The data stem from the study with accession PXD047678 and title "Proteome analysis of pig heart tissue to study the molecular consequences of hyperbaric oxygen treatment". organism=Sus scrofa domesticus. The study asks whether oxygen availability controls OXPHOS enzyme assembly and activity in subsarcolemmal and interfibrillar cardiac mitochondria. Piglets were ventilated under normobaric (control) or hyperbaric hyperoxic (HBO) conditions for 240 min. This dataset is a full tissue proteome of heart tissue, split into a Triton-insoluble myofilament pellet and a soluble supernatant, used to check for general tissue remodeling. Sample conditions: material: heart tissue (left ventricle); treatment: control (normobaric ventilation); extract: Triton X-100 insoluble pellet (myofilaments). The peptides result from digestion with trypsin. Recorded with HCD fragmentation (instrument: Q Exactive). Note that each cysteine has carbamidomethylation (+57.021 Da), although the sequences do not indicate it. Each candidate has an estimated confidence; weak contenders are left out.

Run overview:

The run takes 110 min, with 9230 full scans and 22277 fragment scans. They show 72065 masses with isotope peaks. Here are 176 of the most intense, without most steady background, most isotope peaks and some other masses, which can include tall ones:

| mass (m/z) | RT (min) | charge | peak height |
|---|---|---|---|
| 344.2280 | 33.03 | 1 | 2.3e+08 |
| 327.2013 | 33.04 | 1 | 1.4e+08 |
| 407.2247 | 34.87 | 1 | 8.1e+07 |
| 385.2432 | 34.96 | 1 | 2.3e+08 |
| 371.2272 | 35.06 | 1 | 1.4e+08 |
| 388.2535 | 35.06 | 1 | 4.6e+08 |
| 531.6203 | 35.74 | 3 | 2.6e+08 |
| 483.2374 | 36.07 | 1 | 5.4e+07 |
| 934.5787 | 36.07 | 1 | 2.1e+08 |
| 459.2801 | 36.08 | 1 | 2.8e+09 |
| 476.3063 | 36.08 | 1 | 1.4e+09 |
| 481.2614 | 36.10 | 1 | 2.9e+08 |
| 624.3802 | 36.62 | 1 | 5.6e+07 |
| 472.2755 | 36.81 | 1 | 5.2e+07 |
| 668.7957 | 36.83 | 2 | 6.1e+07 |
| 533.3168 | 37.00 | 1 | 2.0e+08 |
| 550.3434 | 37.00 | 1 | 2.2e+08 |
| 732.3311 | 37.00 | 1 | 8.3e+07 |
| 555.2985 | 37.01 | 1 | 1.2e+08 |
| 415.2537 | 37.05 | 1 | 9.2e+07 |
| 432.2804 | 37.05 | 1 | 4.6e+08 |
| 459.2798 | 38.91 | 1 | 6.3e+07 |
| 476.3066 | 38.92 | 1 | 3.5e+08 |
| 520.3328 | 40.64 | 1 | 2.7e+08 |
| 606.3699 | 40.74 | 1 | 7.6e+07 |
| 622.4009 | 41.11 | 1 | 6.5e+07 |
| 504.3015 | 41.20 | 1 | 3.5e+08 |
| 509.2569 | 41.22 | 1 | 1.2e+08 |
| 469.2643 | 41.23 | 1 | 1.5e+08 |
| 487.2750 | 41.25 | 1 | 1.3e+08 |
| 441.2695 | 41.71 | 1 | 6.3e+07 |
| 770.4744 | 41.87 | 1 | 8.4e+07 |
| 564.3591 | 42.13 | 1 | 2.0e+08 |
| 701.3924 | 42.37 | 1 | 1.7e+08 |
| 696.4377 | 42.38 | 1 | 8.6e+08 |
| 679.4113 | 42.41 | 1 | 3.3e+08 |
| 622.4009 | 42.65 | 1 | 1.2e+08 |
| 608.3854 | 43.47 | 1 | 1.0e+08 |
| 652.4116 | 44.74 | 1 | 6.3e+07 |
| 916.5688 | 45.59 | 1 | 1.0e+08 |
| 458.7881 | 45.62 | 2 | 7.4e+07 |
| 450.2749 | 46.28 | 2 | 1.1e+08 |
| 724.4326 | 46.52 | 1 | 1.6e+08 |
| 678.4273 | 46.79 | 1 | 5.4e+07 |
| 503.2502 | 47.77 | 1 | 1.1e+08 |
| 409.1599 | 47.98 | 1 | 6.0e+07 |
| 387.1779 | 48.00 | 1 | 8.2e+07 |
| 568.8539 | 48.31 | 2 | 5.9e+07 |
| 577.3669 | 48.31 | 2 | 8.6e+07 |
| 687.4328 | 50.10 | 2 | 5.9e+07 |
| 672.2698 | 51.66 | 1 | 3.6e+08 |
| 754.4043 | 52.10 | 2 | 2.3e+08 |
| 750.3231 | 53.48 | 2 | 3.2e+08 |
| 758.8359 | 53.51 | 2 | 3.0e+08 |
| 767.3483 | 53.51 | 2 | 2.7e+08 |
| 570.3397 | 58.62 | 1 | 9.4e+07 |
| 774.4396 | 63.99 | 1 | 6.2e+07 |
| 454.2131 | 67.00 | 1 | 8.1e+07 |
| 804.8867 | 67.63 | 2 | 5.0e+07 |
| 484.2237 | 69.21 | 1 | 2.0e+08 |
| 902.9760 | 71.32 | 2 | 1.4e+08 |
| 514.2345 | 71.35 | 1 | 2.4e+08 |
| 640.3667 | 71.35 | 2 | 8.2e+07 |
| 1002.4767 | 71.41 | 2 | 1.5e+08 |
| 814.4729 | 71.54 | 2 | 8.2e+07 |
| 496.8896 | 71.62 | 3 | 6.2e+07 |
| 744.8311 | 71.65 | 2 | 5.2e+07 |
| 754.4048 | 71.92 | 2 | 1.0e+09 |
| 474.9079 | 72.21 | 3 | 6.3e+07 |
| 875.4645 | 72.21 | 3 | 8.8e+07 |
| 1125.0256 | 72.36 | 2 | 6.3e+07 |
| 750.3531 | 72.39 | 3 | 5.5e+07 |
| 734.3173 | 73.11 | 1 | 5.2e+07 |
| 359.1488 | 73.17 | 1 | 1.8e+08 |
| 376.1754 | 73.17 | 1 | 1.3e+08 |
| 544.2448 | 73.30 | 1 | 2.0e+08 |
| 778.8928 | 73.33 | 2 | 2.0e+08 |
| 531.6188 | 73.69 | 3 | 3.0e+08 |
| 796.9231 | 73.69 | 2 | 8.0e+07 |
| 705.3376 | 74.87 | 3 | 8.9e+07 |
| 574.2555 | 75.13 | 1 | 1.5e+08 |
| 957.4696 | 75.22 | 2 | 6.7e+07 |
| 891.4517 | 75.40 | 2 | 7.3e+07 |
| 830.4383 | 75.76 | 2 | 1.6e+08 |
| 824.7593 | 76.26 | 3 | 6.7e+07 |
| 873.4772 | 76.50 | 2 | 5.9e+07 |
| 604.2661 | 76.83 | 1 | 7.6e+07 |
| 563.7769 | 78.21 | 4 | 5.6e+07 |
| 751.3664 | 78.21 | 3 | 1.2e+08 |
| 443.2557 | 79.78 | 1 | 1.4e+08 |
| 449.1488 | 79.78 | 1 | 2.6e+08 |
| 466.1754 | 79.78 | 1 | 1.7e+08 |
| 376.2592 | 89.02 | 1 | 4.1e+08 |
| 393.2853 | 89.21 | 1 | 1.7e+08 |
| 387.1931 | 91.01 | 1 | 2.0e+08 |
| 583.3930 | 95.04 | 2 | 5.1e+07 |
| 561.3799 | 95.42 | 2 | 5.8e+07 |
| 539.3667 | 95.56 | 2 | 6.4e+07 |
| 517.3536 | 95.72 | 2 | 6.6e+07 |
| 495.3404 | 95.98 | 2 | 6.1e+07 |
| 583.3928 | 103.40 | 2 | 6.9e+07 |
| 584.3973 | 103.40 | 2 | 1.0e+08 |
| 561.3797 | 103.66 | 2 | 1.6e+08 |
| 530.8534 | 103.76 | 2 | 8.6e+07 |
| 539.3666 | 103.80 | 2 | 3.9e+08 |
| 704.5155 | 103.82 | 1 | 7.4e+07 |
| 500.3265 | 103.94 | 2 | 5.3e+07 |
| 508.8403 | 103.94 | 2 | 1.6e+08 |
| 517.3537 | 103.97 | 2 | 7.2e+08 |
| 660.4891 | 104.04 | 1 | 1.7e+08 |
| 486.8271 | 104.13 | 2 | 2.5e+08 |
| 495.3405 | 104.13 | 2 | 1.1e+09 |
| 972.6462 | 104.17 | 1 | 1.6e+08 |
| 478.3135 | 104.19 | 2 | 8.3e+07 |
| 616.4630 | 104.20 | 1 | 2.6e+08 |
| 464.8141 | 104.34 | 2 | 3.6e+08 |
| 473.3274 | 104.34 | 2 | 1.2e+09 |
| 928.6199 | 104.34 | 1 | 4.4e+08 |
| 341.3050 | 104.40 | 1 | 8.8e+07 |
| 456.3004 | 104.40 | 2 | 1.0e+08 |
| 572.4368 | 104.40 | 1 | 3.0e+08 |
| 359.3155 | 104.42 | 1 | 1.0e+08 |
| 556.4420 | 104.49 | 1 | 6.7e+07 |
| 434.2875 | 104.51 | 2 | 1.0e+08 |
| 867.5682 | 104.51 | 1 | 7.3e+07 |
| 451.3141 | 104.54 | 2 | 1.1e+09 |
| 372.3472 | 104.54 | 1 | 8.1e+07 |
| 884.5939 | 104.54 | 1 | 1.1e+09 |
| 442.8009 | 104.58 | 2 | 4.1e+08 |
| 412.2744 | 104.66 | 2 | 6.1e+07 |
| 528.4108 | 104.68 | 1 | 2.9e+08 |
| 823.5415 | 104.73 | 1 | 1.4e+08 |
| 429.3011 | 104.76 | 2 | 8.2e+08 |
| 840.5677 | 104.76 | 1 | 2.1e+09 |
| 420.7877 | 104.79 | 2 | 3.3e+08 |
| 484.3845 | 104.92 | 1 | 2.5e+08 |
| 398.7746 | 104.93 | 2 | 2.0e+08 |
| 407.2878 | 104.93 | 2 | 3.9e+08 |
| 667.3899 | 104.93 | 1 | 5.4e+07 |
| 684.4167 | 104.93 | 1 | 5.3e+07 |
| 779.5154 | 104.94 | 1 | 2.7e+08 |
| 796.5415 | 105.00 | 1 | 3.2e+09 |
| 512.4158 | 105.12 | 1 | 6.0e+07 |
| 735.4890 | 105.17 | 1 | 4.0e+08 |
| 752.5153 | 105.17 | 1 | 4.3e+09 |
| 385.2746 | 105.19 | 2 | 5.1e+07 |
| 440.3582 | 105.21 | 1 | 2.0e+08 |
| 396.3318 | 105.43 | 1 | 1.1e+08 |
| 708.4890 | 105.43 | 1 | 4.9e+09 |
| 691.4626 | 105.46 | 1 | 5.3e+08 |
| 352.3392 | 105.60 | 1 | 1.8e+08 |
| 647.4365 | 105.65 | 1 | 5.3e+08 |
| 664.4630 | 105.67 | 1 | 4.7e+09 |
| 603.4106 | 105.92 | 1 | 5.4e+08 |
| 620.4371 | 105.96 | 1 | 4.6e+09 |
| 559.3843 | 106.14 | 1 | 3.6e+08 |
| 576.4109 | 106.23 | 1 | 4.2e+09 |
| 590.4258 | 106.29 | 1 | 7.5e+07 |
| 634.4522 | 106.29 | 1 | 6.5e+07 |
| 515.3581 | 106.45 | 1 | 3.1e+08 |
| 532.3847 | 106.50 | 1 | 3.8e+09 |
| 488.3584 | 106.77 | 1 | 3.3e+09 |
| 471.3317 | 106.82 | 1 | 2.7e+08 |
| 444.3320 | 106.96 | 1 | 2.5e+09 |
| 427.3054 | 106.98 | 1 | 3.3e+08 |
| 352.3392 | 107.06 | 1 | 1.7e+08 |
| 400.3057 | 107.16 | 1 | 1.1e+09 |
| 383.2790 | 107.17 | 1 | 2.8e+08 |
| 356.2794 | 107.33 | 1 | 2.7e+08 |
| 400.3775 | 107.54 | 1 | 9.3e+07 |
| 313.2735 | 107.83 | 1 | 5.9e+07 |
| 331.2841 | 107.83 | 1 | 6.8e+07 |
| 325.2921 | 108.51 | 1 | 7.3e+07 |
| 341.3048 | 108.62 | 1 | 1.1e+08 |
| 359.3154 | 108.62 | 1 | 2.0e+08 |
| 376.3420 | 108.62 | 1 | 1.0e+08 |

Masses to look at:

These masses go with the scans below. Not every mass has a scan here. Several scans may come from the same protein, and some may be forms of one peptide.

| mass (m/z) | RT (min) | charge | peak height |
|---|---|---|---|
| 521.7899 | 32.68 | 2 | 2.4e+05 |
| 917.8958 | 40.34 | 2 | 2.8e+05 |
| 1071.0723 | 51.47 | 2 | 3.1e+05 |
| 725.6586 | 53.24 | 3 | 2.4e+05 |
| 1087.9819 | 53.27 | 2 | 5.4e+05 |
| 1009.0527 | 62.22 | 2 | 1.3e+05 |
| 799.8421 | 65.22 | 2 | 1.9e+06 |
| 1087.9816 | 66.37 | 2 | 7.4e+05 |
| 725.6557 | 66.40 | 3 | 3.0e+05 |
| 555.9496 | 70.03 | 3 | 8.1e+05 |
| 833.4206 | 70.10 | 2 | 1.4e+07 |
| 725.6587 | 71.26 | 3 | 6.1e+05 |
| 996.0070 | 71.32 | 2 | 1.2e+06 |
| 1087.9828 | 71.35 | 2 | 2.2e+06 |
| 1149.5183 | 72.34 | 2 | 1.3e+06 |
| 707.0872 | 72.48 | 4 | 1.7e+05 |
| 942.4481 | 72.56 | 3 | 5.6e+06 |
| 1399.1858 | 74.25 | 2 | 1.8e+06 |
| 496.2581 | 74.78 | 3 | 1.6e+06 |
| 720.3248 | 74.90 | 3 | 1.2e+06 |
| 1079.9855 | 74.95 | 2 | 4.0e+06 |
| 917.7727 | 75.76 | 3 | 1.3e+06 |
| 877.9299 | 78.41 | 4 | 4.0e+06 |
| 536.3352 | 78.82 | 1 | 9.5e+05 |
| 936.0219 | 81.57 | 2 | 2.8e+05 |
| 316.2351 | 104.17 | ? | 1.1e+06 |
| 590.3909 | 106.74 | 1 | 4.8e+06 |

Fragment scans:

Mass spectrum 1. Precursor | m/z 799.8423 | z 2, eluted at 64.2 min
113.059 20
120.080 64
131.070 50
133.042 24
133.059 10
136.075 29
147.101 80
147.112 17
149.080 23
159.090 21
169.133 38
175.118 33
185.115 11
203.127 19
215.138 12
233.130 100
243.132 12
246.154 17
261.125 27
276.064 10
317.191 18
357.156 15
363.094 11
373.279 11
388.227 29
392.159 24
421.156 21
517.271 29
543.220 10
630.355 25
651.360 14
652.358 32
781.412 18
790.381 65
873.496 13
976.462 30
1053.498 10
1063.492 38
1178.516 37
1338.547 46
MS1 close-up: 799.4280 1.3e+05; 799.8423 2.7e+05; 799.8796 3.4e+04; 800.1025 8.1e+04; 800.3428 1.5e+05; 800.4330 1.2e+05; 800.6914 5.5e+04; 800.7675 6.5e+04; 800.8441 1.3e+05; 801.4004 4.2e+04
Proposed peptide: M(ox)LCDSWCIEAAAR
Match confidence: firm, 99%
From: Very long-chain specific acyl-CoA dehydrogenase, mitochondrial (ACADVL, A0A0B8RTA8)
Peak labels: 233.130 is a2; 790.381 is y7; 1338.547 is y11; 1063.492 is y9; 1178.516 is y10; 175.118 is y1; 976.462 is y8; 517.271 is y5; 388.227 is y4; 261.125 is b2; 630.355 is y6; 133.042 is immonium C(cam); 421.156 is b3; 159.090 is immonium W; 317.191 is y3; 246.154 is y2; 357.156 is b3-CH4SO; 243.132 is internal IE; 215.138 is internal IE-CO; 363.094 is internal CDS; 276.064 is internal CD

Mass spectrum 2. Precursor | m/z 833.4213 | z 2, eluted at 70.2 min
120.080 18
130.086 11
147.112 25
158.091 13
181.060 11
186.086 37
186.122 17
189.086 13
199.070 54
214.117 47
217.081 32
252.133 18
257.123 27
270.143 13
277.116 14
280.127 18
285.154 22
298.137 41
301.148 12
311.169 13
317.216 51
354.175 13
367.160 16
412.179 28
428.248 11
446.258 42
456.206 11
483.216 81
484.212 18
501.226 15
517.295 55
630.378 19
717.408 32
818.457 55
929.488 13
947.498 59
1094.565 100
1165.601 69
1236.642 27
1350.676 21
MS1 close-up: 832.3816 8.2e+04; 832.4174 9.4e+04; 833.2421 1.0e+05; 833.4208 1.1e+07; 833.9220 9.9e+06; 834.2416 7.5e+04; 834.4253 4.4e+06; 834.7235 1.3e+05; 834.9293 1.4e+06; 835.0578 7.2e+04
Proposed peptide: ESVNAAFETSLAEGLK
Match confidence: firm, 99%
From: Enoyl-CoA hydratase, mitochondrial (A0A8D0VUG3)
Peak labels: 1094.565 is y10; 483.216 is b5-H2O; 1165.601 is y11; 947.498 is y9; 517.295 is y5; 818.457 is y8; 199.070 is b2-H2O; 317.216 is y3; 214.117 is internal VN; 446.258 is y4; 298.137 is b3-H2O; 186.086 is internal NA; 717.408 is y7; 217.081 is b2; 412.179 is b4-H2O; 1236.642 is y12; 257.123 is internal NAA; 147.112 is y1; 285.154 is internal VNA; 1350.676 is y13; 630.378 is y6; 120.080 is immonium F; 186.122 is internal VN-CO; 501.226 is b5; 277.116 is internal FE; 189.086 is a2; 158.091 is internal NA-CO; 929.488 is y9-H2O; 301.148 is internal SVN; 428.248 is y4-H2O; 130.086 is y1-NH3

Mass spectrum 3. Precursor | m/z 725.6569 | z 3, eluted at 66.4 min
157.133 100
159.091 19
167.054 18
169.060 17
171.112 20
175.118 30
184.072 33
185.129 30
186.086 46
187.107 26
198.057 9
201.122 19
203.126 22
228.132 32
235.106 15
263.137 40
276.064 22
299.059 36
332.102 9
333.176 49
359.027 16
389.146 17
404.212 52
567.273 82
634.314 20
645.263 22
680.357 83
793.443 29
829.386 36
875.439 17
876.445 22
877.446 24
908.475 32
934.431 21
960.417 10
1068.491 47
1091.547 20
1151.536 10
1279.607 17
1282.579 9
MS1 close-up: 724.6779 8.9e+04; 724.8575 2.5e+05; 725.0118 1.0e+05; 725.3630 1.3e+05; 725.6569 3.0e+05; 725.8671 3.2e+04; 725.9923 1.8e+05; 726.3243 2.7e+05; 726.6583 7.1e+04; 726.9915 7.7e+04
Proposed peptide: ALGGGCELAMM(ox)CDIIYAGEK
Match confidence: good, 90%
Runners-up: ALGGGCELAM(ox)MCDIIYAGEK (speculative, 10%)
Too few site-determining ions to place the modification firmly.
From: Enoyl-CoA hydratase, mitochondrial (A0A8D0VUG3)
Peak labels (best match): 157.133 is a2; 680.357 is y6; 567.273 is y5; 404.212 is y4; 333.176 is y3; 1068.491 is y9; 829.386 is b9; 908.475 is y8; 228.132 is internal LGG; 185.129 is b2; 793.443 is y7; 276.064 is internal CD; 645.263 is b7; 171.112 is internal LG; 389.146 is internal CDI; 235.106 is internal YA; 1151.536 is y10-CH4SO; 960.417 is b10; 1282.579 is y11-CH4SO; 332.102 is internal GGGC

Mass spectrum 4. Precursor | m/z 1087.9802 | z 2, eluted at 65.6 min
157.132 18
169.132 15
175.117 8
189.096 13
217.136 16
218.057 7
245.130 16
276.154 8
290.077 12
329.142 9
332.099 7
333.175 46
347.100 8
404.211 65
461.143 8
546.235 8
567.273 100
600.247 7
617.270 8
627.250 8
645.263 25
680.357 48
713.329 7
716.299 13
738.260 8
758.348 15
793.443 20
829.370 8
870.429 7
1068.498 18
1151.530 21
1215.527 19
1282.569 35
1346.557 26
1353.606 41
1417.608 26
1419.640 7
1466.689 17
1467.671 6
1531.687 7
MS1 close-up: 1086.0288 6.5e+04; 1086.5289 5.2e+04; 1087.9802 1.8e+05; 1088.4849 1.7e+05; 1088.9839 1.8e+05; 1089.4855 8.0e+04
Same neutral mass as scan 3, at another charge. Recurring here: scan 3's b7, y3, y4, y5, y6, y7 and y9.
Proposed peptide: ALGGGCELAMM(ox)CDIIYAGEK
Match confidence: firm, 98%
From: Enoyl-CoA hydratase, mitochondrial (A0A8D0VUG3)
Peak labels: 567.273 is y5; 404.211 is y4; 680.357 is y6; 333.175 is y3; 1353.606 is y12-CH4SO; 1282.569 is y11-CH4SO; 1417.608 is y12; 1346.557 is y11; 645.263 is b7; 1151.530 is y10-CH4SO; 793.443 is y7; 1215.527 is y10; 157.132 is a2; 1068.498 is y9; 1466.689 is y13-CH4SO; 758.348 is b8; 290.077 is internal CE; 627.250 is b7-H2O; 617.270 is a7; 347.100 is internal GCE; 276.154 is y2; 218.057 is internal GC; 332.099 is internal GGGC

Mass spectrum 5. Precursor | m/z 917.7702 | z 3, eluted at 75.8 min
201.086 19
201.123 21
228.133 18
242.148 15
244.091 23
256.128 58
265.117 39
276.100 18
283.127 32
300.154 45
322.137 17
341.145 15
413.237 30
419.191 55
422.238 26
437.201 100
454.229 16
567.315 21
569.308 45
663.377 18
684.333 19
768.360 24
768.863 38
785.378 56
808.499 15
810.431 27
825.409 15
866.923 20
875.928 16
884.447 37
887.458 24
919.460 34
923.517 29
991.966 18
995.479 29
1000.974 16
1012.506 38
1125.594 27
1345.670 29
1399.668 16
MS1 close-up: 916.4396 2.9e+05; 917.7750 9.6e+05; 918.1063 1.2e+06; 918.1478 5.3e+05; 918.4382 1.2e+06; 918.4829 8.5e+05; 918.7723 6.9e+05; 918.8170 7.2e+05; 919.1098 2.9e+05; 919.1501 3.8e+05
Proposed peptide: AEVLIHNNADGTYHITYSPAFPGTY
Match confidence: good, 90%
From: Filamin C (FLNC, A0A8D0QL10)
Peak labels: 437.201 is y4; 256.128 is internal SPA; 419.191 is y4-H2O; 300.154 is b3; 265.117 is y2-H2O; 768.863 is b14²⁺ isotope; 283.127 is y2; 413.237 is b4; 768.360 is b14²⁺; 244.091 is internal ADG; 201.086 is b2; 663.377 is b6; 991.966 is b18-NH3²⁺; 322.137 is y3-H2O

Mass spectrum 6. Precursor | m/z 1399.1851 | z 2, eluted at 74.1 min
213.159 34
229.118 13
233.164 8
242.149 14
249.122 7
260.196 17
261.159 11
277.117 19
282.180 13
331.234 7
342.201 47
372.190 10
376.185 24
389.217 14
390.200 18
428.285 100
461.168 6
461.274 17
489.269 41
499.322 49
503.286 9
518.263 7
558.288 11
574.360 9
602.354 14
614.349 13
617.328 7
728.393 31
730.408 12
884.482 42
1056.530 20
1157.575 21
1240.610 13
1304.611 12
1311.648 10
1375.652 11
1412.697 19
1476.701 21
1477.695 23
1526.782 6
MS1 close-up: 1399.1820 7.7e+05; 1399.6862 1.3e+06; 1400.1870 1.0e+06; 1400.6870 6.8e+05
Proposed peptide: IVEFLQSFDEITAM(ox)TGDGVNDAPALK
Match confidence: firm, 99%
From: Sarcoplasmic/endoplasmic reticulum calcium ATPase 2 (ATP2A2, P11607)
Peak labels: 428.285 is y4; 499.322 is y5; 342.201 is b3; 884.482 is y9; 489.269 is b4; 213.159 is b2; 728.393 is y7; 376.185 is internal VEF; 1477.695 is y15 isotope; 1157.575 is y12; 1476.701 is y15; 1056.530 is y11; 1412.697 is y15-CH4SO; 277.117 is internal EF; 390.200 is internal EFL; 461.274 is a4; 260.196 is y2; 602.354 is b5; 242.149 is internal LQ; 389.217 is internal FLQ; 614.349 is y6; 229.118 is internal VE; 282.180 is internal PAL; 1240.610 is y13-CH4SO; 730.408 is b6; 1304.611 is y13; 1375.652 is y14; 261.159 is internal FL; 372.190 is internal EFL-H2O; 1311.648 is y14-CH4SO; 574.360 is a5; 233.164 is internal FL-CO; 249.122 is internal EF-CO; 518.263 is internal EFLQ; 331.234 is y3

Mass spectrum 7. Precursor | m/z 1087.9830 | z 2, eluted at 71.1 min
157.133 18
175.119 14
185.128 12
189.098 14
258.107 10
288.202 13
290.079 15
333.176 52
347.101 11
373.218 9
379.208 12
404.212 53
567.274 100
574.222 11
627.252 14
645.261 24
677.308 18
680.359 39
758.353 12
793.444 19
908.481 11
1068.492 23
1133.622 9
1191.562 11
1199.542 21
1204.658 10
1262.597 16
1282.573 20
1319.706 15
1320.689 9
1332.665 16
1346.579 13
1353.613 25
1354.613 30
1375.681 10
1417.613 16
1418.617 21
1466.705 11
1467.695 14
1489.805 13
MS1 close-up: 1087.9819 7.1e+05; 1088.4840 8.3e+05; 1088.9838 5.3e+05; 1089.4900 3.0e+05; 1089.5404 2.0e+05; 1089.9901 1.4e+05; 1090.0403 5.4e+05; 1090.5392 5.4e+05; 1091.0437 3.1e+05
The same neutral mass as scan 3, in a different charge state, but 5 min later. A modification may sit on another residue here, which would move the fragments between the two sites. The peaks in common include scan 3's b7, y3, y4, y5, y6, y7, y8 and y9.
Proposed peptide: ALGGGCELAM(ox)MCDIIYAGEK
Match confidence: good, 95%
From: Enoyl-CoA hydratase, mitochondrial (A0A8D0VUG3)
Peak labels: 567.274 is y5; 404.212 is y4; 333.176 is y3; 680.359 is y6; 1354.613 is y12-CH4SO isotope; 1353.613 is y12-CH4SO; 645.261 is b7; 1068.492 is y9; 1199.542 is y10; 1418.617 is y12 isotope; 1282.573 is y11-CH4SO; 793.444 is y7; 157.133 is a2; 1417.613 is y12; 290.079 is internal CE; 627.252 is b7-H2O; 1346.579 is y11; 185.128 is b2; 758.353 is b8; 347.101 is internal GCE; 1466.705 is y13-CH4SO; 908.481 is y8; 258.107 is internal AGE

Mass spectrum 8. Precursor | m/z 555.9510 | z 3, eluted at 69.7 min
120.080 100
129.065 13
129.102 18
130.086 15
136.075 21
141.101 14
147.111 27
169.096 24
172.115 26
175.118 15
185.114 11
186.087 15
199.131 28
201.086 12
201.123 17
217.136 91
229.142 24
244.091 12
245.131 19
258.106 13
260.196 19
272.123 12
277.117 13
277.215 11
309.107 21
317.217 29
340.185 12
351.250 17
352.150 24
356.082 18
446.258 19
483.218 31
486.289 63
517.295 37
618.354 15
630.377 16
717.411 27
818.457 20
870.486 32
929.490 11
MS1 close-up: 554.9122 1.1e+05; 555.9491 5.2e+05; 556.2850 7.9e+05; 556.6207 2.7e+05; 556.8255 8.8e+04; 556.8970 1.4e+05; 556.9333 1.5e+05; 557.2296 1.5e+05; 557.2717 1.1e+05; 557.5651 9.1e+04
Same neutral mass as scan 2, in a different charge state. Recurring here: scan 2's y1, y3, y4, y5, y6, y7 and y8.
Proposed peptide: ESVNAAFETSLAEGLK
Match confidence: firm, 99%
From: Enoyl-CoA hydratase, mitochondrial (A0A8D0VUG3)
Peak labels: 120.080 is immonium F; 517.295 is y5; 483.218 is b5-H2O; 317.217 is y3; 717.411 is y7; 147.111 is y1; 818.457 is y8; 260.196 is y2; 446.258 is y4; 129.102 is y1-H2O; 630.377 is y6; 130.086 is y1-NH3; 258.106 is internal AEG; 929.490 is y9-H2O

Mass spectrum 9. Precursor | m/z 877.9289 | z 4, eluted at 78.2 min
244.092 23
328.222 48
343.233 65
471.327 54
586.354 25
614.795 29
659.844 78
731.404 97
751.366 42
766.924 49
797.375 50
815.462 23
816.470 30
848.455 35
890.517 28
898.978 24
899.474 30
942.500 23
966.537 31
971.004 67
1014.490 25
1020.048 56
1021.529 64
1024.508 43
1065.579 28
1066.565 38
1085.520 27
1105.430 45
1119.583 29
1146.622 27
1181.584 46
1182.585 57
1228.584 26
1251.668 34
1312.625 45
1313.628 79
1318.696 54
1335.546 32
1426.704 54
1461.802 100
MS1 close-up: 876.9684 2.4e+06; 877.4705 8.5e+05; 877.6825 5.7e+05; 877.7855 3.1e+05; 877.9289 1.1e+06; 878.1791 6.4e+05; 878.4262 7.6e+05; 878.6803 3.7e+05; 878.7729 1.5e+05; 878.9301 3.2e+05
Proposed peptide: VEGDTCSLNEFTITGSTYAPIGEVHKDDKPVK as its M+1 isotope
Match confidence: good, 90%
From: Sarcoplasmic/endoplasmic reticulum calcium ATPase 2 (ATP2A2, P11607)
Peak labels: 1461.802 is y13; 731.404 is y13²⁺; 971.004 is y18²⁺; 343.233 is y3; 1021.529 is y19²⁺; 471.327 is y4; 766.924 is y14²⁺; 848.455 is y15²⁺; 1251.668 is y11; 1335.546 is b12-H2O; 966.537 is y8; 899.474 is y16²⁺ isotope; 1119.583 is y21-H2O²⁺; 586.354 is y5; 898.978 is y16²⁺; 244.092 is internal NE; 942.500 is y17²⁺

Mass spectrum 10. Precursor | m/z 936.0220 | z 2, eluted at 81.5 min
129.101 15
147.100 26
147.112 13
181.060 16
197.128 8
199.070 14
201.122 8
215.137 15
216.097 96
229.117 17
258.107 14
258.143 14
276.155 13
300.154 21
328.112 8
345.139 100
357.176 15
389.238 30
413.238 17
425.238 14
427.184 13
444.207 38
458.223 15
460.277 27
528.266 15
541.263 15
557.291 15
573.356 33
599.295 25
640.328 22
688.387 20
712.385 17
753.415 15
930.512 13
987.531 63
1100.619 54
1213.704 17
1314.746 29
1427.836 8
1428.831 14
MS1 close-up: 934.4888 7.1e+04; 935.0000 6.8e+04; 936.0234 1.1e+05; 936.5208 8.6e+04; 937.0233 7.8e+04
Proposed peptide: none found

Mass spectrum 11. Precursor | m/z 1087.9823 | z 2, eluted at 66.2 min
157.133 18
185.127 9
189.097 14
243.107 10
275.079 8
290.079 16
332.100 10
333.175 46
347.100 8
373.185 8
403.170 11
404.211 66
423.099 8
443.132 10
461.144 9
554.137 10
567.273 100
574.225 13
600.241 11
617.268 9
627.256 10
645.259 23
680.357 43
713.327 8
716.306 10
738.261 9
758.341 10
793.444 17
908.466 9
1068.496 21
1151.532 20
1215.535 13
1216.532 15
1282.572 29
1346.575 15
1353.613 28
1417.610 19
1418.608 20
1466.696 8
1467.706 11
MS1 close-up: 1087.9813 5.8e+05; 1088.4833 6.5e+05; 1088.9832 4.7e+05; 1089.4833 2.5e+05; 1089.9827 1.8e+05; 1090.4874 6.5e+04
Same neutral mass as scan 3, at another charge and at about the same time. Shared peaks include scan 3's b7, y3, y4, y5, y6, y7, y8 and y9.
Proposed peptide: ALGGGCELAMM(ox)CDIIYAGEK
Match confidence: good, 95%
From: Enoyl-CoA hydratase, mitochondrial (A0A8D0VUG3)
Peak labels: 567.273 is y5; 404.211 is y4; 333.175 is y3; 680.357 is y6; 1282.572 is y11-CH4SO; 1353.613 is y12-CH4SO; 645.259 is b7; 1068.496 is y9; 1418.608 is y12 isotope; 1151.532 is y10-CH4SO; 1417.610 is y12; 157.133 is a2; 793.444 is y7; 290.079 is internal CE; 1346.575 is y11; 1216.532 is y10 isotope; 1215.535 is y10; 1467.706 is y13-CH4SO isotope; 627.256 is b7-H2O; 332.100 is internal GGGC; 758.341 is b8; 554.137 is internal MM(ox)CD; 908.466 is y8; 185.127 is b2; 617.268 is a7; 347.100 is internal GCE; 275.079 is internal GGC; 1466.696 is y13-CH4SO; 423.099 is internal M(ox)CD

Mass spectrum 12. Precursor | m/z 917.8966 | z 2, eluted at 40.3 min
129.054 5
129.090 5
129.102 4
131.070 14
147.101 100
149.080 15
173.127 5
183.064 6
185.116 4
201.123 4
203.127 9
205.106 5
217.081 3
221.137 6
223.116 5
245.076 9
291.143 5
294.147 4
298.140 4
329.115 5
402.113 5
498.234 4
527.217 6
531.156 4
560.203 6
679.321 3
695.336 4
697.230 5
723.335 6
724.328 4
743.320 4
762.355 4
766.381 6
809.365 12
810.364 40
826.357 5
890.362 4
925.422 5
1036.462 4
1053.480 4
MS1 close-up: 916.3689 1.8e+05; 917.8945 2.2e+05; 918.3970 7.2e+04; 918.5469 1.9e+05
Proposed peptide: VTDECIQVM(ox)GGMGFM(ox)K
Match confidence: good, 90%
From: Very long-chain specific acyl-CoA dehydrogenase, mitochondrial (ACADVL, A0A0B8RTA8)
Peak labels: 826.357 is y8-CH4SO; 925.422 is y9-CH4SO; 173.127 is a2; 498.234 is y4; 743.320 is y7; 1053.480 is y10-CH4SO; 890.362 is y8; 129.102 is y1-H2O; 298.140 is b3-H2O; 201.123 is b2; 294.147 is y2; 679.321 is y7-CH4SO

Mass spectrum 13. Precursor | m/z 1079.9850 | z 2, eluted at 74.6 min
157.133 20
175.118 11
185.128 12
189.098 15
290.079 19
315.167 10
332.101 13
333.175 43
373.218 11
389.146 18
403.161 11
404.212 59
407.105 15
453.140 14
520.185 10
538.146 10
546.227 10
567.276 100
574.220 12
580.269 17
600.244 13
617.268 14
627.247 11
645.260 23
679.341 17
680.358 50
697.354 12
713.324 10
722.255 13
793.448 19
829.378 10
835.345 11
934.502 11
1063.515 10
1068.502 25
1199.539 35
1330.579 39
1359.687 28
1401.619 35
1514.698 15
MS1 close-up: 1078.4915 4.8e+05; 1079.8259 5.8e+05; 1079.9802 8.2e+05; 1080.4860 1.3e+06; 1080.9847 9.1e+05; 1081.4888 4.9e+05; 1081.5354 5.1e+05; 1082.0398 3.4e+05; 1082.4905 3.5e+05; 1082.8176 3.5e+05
Relative to scan 4, this peptide measures about 15.99 Da lighter. The peaks in common include scan 4's b7, y3, y4, y5, y6, y7 and y9. Shifted by that mass: scan 4's y10 to 1199.539, y11 to 1330.579, y12 to 1401.619.
Proposed peptide: ALGGGCELAMMCDIIYAGEK
Match confidence: firm, 99%
From: Enoyl-CoA hydratase, mitochondrial (A0A8D0VUG3)
Peak labels: 567.276 is y5; 404.212 is y4; 680.358 is y6; 333.175 is y3; 1330.579 is y11; 1401.619 is y12; 1199.539 is y10; 1068.502 is y9; 645.260 is b7; 157.133 is a2; 793.448 is y7; 290.079 is internal CE; 389.146 is internal CDI; 1514.698 is y13; 407.105 is internal MCD; 617.268 is a7; 332.101 is internal GGGC; 185.128 is b2; 403.161 is internal CEL; 829.378 is b9; 520.185 is internal MCDI; 538.146 is internal MMCD; 315.167 is y3-H2O

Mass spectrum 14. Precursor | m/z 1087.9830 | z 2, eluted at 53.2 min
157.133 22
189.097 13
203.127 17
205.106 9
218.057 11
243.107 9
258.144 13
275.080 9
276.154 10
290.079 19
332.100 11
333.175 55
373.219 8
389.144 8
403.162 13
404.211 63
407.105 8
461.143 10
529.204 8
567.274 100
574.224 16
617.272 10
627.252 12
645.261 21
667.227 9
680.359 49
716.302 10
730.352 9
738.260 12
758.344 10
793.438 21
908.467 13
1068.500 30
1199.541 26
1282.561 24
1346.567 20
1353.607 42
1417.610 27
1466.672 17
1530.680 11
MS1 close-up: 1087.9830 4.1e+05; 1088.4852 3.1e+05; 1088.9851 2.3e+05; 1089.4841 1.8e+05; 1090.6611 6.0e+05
Same precursor as scan 7, but 18 min earlier. Recurring here: that scan's y5, y6, y7, y8, y9, y10, y11 and y12.
Proposed peptide: ALGGGCELAM(ox)MCDIIYAGEK
Match confidence: good, 95%
From: Enoyl-CoA hydratase, mitochondrial (A0A8D0VUG3)
Peak labels: 567.274 is y5; 404.211 is y4; 333.175 is y3; 680.359 is y6; 1353.607 is y12-CH4SO; 1068.500 is y9; 1417.610 is y12; 1199.541 is y10; 157.133 is a2; 645.261 is b7; 793.438 is y7; 1346.567 is y11; 290.079 is internal CE; 908.467 is y8; 403.162 is internal CEL; 258.144 is y2-H2O; 627.252 is b7-H2O; 218.057 is internal GC; 1530.680 is y13; 332.100 is internal GGGC; 758.344 is b8; 276.154 is y2; 275.080 is internal GGC; 730.352 is a8; 407.105 is internal MCD; 389.144 is internal CDI

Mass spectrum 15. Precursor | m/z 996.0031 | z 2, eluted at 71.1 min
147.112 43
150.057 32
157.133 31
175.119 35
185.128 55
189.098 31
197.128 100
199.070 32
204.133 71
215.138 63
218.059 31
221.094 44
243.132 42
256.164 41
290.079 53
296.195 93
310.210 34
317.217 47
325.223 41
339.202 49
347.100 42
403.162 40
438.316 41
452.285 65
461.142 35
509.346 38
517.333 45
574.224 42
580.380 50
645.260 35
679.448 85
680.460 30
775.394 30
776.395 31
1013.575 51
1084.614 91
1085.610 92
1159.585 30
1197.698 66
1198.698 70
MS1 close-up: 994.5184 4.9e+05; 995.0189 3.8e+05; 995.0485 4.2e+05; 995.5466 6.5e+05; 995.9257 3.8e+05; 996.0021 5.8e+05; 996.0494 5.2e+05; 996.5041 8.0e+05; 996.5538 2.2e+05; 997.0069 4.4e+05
Proposed peptide: KPVIAAVNGYALGGGCELAM
Match confidence: good, 90%
From: Enoyl-CoA hydratase, mitochondrial (A0A8D0VUG3)
Peak labels: 1085.610 is b11 isotope; 1084.614 is b11; 679.448 is b7; 1198.698 is b12 isotope; 1197.698 is b12; 452.285 is internal PVIAA; 1013.575 is b10; 580.380 is b6; 221.094 is y2; 347.100 is internal GCE; 325.223 is b3; 256.164 is internal IAA; 403.162 is internal CEL; 509.346 is b5; 310.210 is internal PVI; 150.057 is y1

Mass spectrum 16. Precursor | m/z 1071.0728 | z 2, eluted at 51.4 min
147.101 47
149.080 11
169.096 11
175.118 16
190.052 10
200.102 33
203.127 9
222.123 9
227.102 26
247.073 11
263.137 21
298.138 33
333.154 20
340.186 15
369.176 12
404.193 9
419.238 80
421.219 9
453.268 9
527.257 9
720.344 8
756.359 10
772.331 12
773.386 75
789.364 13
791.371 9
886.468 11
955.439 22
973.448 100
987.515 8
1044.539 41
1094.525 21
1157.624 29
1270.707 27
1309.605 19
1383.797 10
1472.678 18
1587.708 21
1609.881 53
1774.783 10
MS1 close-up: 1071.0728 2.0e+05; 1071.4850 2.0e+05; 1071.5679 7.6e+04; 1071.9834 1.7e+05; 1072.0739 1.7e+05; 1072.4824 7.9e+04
Proposed peptide: AQFGQPEILLGTIPGTGGTQR
Match confidence: firm, 99%
From: Enoyl-CoA hydratase, mitochondrial (A0A8D0VUG3)
Peak labels: 773.386 is y8; 1609.881 is y16; 1044.539 is y11; 200.102 is b2; 1157.624 is y12; 1270.707 is y13; 333.154 is internal QFG; 175.118 is y1; 340.186 is internal PEI; 886.468 is y9; 756.359 is y8-NH3; 1383.797 is y14; 404.193 is b4; 453.268 is internal PEIL; 987.515 is y10

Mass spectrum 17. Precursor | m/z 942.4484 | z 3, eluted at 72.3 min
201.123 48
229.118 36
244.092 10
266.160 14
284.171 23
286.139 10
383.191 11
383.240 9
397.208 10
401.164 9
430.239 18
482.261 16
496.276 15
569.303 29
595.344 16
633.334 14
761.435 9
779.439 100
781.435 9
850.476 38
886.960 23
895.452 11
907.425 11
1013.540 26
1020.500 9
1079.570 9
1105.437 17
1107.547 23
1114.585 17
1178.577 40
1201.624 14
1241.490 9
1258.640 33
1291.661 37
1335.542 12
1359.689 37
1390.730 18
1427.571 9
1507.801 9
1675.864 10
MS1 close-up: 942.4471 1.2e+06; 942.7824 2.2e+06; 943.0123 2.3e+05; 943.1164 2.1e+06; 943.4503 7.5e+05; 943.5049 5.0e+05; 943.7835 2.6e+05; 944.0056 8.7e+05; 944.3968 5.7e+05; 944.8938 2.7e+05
Proposed peptide: VEGDTCSLNEFTITGSTYAPIGEVHK
Match confidence: firm, 99%
From: Sarcoplasmic/endoplasmic reticulum calcium ATPase 2 (ATP2A2, P11607)
Peak labels: 779.439 is y7; 201.123 is a2; 850.476 is y8; 1359.689 is y13; 229.118 is b2; 1258.640 is y12; 569.303 is y5; 1013.540 is y9; 284.171 is y2; 1105.437 is b10; 1114.585 is y10; 496.276 is internal PIGEV; 633.334 is internal PIGEVH; 1201.624 is y11; 266.160 is y2-H2O; 1335.542 is b12-H2O; 397.208 is internal PIGE; 286.139 is b3; 244.092 is internal NE; 383.240 is y3; 401.164 is b4; 761.435 is y7-H2O

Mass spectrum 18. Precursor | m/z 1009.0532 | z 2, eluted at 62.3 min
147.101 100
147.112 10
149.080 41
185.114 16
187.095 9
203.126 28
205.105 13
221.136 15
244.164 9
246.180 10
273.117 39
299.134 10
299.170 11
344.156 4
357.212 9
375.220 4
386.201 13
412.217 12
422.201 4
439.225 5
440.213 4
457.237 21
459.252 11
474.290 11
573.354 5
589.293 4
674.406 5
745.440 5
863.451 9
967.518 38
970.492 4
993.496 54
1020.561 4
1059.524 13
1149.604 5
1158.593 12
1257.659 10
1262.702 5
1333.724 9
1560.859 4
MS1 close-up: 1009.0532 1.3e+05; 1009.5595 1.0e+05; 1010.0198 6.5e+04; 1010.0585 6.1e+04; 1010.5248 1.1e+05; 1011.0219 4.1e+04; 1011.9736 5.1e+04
Proposed peptide: SGQLAVQALEQFATVVEVK
Match confidence: firm, 99%
From: Very long-chain specific acyl-CoA dehydrogenase, mitochondrial (ACADVL, A0A0B8RTA8)
Peak labels: 273.117 is b3; 457.237 is b5; 386.201 is b4; 474.290 is y4; 299.170 is internal GQL; 246.180 is y2; 147.112 is y1; 357.212 is y3-H2O; 1333.724 is y12; 674.406 is y6; 745.440 is y7; 439.225 is b5-H2O; 1262.702 is y11; 1149.604 is y10; 573.354 is y5; 1020.561 is y9; 1560.859 is y14; 440.213 is b5-NH3; 375.220 is y3
Probable second peptide in the scan: FTGSAGIQVVGDDLTVTNPK, charge 2, m/z 1010.02; its peaks: 244.164 is y2; 459.252 is y4; 1059.524 is y10; 1158.593 is y11; 1257.659 is y12

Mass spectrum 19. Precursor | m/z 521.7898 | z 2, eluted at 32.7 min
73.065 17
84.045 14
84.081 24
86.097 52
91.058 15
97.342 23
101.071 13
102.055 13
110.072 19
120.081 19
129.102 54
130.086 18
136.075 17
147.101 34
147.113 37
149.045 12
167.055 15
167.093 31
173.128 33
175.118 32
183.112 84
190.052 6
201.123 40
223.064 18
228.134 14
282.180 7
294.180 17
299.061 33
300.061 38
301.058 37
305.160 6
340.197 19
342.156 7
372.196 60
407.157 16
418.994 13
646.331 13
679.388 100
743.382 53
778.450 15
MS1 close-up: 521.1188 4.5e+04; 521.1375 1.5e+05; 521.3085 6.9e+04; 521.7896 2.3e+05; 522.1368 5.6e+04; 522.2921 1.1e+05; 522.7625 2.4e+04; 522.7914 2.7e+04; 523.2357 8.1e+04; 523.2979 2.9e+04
Proposed peptide: VTVPNM(ox)PIR
Match confidence: firm, 99%
From: Adiponectin, C1Q and collagen domain containing (ADIPOQ, A0A8D1XIV2)
Peak labels: 679.388 is y6-CH4SO; 183.112 is b2-H2O; 372.196 is y6²⁺; 743.382 is y6; 86.097 is immonium L/I; 201.123 is b2; 173.128 is a2; 175.118 is y1; 340.197 is y6-CH4SO²⁺; 778.450 is y7-CH4SO; 646.331 is y5; 282.180 is b3-H2O

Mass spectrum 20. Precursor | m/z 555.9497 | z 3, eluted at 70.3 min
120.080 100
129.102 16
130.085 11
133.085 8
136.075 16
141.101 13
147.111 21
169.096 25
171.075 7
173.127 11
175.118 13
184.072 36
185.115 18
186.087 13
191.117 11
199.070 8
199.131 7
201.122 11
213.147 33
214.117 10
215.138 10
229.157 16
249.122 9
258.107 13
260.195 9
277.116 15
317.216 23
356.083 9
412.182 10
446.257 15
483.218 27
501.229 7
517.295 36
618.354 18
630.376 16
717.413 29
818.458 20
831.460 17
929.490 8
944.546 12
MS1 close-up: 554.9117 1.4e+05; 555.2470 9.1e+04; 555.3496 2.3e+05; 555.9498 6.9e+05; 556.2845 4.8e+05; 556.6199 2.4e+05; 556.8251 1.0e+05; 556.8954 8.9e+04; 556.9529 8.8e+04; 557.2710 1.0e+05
Same neutral mass as scan 2, at another charge and at about the same time. The peaks in common include that scan's b5, y1, y3, y4, y5, y6, y7 and y8.
Proposed peptide: ESVNAAFETSLAEGLK
Match confidence: firm, 99%
From: Enoyl-CoA hydratase, mitochondrial (A0A8D0VUG3)
Peak labels: 120.080 is immonium F; 517.295 is y5; 717.413 is y7; 483.218 is b5-H2O; 317.216 is y3; 147.111 is y1; 818.458 is y8; 630.376 is y6; 129.102 is y1-H2O; 446.257 is y4; 277.116 is internal FE; 258.107 is internal AEG; 186.087 is internal NA; 130.085 is y1-NH3; 173.127 is internal SL-CO; 201.122 is internal SL; 214.117 is internal VN; 412.182 is b4-H2O; 260.195 is y2; 249.122 is internal FE-CO; 929.490 is y9-H2O; 199.070 is b2-H2O; 501.229 is b5

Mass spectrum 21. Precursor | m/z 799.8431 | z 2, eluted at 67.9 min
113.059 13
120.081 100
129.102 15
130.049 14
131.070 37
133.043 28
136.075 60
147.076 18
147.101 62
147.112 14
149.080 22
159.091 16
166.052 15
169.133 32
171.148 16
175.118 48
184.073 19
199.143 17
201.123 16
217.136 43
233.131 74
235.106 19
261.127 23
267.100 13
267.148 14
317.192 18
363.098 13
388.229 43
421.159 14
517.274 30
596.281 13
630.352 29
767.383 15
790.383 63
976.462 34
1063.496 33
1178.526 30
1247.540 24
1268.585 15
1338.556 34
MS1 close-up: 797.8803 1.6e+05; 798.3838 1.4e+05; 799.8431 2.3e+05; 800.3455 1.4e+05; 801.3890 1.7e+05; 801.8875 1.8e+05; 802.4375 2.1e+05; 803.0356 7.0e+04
The same precursor as scan 1, but 4 min later. Recurring here: scan 1's y4, y5, y6, y7, y8, y9, y10 and y11.
Proposed peptide: M(ox)LCDSWCIEAAAR
Match confidence: firm, 99%
From: Very long-chain specific acyl-CoA dehydrogenase, mitochondrial (ACADVL, A0A0B8RTA8)
Peak labels: 233.131 is a2; 790.383 is y7; 175.118 is y1; 388.229 is y4; 976.462 is y8; 1338.556 is y11; 1063.496 is y9; 517.274 is y5; 1178.526 is y10; 630.352 is y6; 133.043 is immonium C(cam); 261.127 is b2; 317.192 is y3; 159.091 is immonium W; 421.159 is b3; 363.098 is internal CDS

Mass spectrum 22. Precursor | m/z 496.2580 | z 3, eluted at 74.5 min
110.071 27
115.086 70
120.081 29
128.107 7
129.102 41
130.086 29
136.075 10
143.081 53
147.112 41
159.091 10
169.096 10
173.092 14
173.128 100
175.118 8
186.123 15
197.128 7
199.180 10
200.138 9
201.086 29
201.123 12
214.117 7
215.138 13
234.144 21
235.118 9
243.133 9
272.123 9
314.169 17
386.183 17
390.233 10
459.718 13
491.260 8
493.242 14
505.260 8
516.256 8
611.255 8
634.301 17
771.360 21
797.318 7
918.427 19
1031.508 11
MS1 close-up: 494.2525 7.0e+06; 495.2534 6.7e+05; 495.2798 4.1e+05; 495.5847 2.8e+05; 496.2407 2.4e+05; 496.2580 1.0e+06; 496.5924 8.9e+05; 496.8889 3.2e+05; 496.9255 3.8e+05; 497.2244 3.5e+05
Proposed peptide: AAAEILFHEDGSVK
Match confidence: firm, 99%
From: Electron transfer flavoprotein-ubiquinone oxidoreductase, mitochondrial (ETFDH, P55931)
Peak labels: 115.086 is a2; 143.081 is b2; 129.102 is y1-H2O; 147.112 is y1; 201.086 is internal AE; 130.086 is y1-NH3; 120.081 is immonium F; 110.071 is immonium H; 771.360 is y7; 918.427 is y8; 386.183 is y7²⁺; 314.169 is internal AEI; 634.301 is y6; 186.123 is a3; 173.092 is internal AE-CO; 215.138 is internal EI-CO; 459.718 is y8²⁺; 1031.508 is y9; 390.233 is y4; 272.123 is internal AAE; 243.133 is internal EI; 505.260 is y5; 516.256 is y9²⁺; 214.117 is b3

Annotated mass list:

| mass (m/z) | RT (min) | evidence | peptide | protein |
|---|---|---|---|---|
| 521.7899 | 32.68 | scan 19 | VTVPNM(ox)PIR | ADIPOQ |
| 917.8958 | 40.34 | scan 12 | VTDECIQVM(ox)GGMGFM(ox)K | ACADVL |
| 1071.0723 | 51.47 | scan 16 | AQFGQPEILLGTIPGTGGTQR | Enoyl-CoA hydratase, mitochondrial (A0A8D0VUG3) |
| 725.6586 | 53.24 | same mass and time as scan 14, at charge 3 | ALGGGCELAM(ox)MCDIIYAGEK | Enoyl-CoA hydratase, mitochondrial (A0A8D0VUG3) |
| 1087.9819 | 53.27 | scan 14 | ALGGGCELAM(ox)MCDIIYAGEK | Enoyl-CoA hydratase, mitochondrial (A0A8D0VUG3) |
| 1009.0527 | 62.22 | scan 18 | SGQLAVQALEQFATVVEVK | ACADVL |
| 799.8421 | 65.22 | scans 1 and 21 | M(ox)LCDSWCIEAAAR | ACADVL |
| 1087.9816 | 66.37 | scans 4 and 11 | ALGGGCELAMM(ox)CDIIYAGEK | Enoyl-CoA hydratase, mitochondrial (A0A8D0VUG3) |
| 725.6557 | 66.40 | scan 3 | ALGGGCELAMM(ox)CDIIYAGEK (site uncertain) | Enoyl-CoA hydratase, mitochondrial (A0A8D0VUG3) |
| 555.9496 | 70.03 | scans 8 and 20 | ESVNAAFETSLAEGLK | Enoyl-CoA hydratase, mitochondrial (A0A8D0VUG3) |
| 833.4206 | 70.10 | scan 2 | ESVNAAFETSLAEGLK | Enoyl-CoA hydratase, mitochondrial (A0A8D0VUG3) |
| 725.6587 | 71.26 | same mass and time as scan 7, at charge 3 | ALGGGCELAM(ox)MCDIIYAGEK | Enoyl-CoA hydratase, mitochondrial (A0A8D0VUG3) |
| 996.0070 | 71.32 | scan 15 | KPVIAAVNGYALGGGCELAM | Enoyl-CoA hydratase, mitochondrial (A0A8D0VUG3) |
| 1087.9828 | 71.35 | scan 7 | ALGGGCELAM(ox)MCDIIYAGEK | Enoyl-CoA hydratase, mitochondrial (A0A8D0VUG3) |
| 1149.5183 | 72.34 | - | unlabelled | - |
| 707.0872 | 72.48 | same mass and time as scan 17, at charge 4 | VEGDTCSLNEFTITGSTYAPIGEVHK | ATP2A2 |
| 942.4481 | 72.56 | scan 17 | VEGDTCSLNEFTITGSTYAPIGEVHK | ATP2A2 |
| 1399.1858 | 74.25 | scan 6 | IVEFLQSFDEITAM(ox)TGDGVNDAPALK | ATP2A2 |
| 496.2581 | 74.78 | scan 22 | AAAEILFHEDGSVK | ETFDH |
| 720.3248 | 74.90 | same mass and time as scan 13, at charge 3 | ALGGGCELAMMCDIIYAGEK | Enoyl-CoA hydratase, mitochondrial (A0A8D0VUG3) |
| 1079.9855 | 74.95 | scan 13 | ALGGGCELAMMCDIIYAGEK | Enoyl-CoA hydratase, mitochondrial (A0A8D0VUG3) |
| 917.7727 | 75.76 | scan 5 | AEVLIHNNADGTYHITYSPAFPGTY | FLNC |
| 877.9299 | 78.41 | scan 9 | VEGDTCSLNEFTITGSTYAPIGEVHKDDKPVK as its M+1 isotope | ATP2A2 |
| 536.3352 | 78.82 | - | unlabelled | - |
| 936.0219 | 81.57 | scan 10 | unlabelled | - |
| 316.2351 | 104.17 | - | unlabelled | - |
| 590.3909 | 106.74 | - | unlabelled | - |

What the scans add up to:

- Scans 1, 12, 18 and 21: 3 peptides of Very long-chain specific acyl-CoA dehydrogenase, mitochondrial (ACADVL, A0A0B8RTA8). These scans cover residues 426-441, 529-547 and 598-610 of its 652 residues.
- Scans 2, 3, 4, 7, 8, 11, 13, 14, 15, 16 and 20: 4 peptides of Enoyl-CoA hydratase, mitochondrial (A0A8D0VUG3). These scans cover residues 166-216 and 280-295 of its 329 residues.
- Scans 6, 9 and 17: 3 peptides of Sarcoplasmic/endoplasmic reticulum calcium ATPase 2 (ATP2A2, P11607). These scans cover residues 372-403 and 686-711 of its 1042 residues.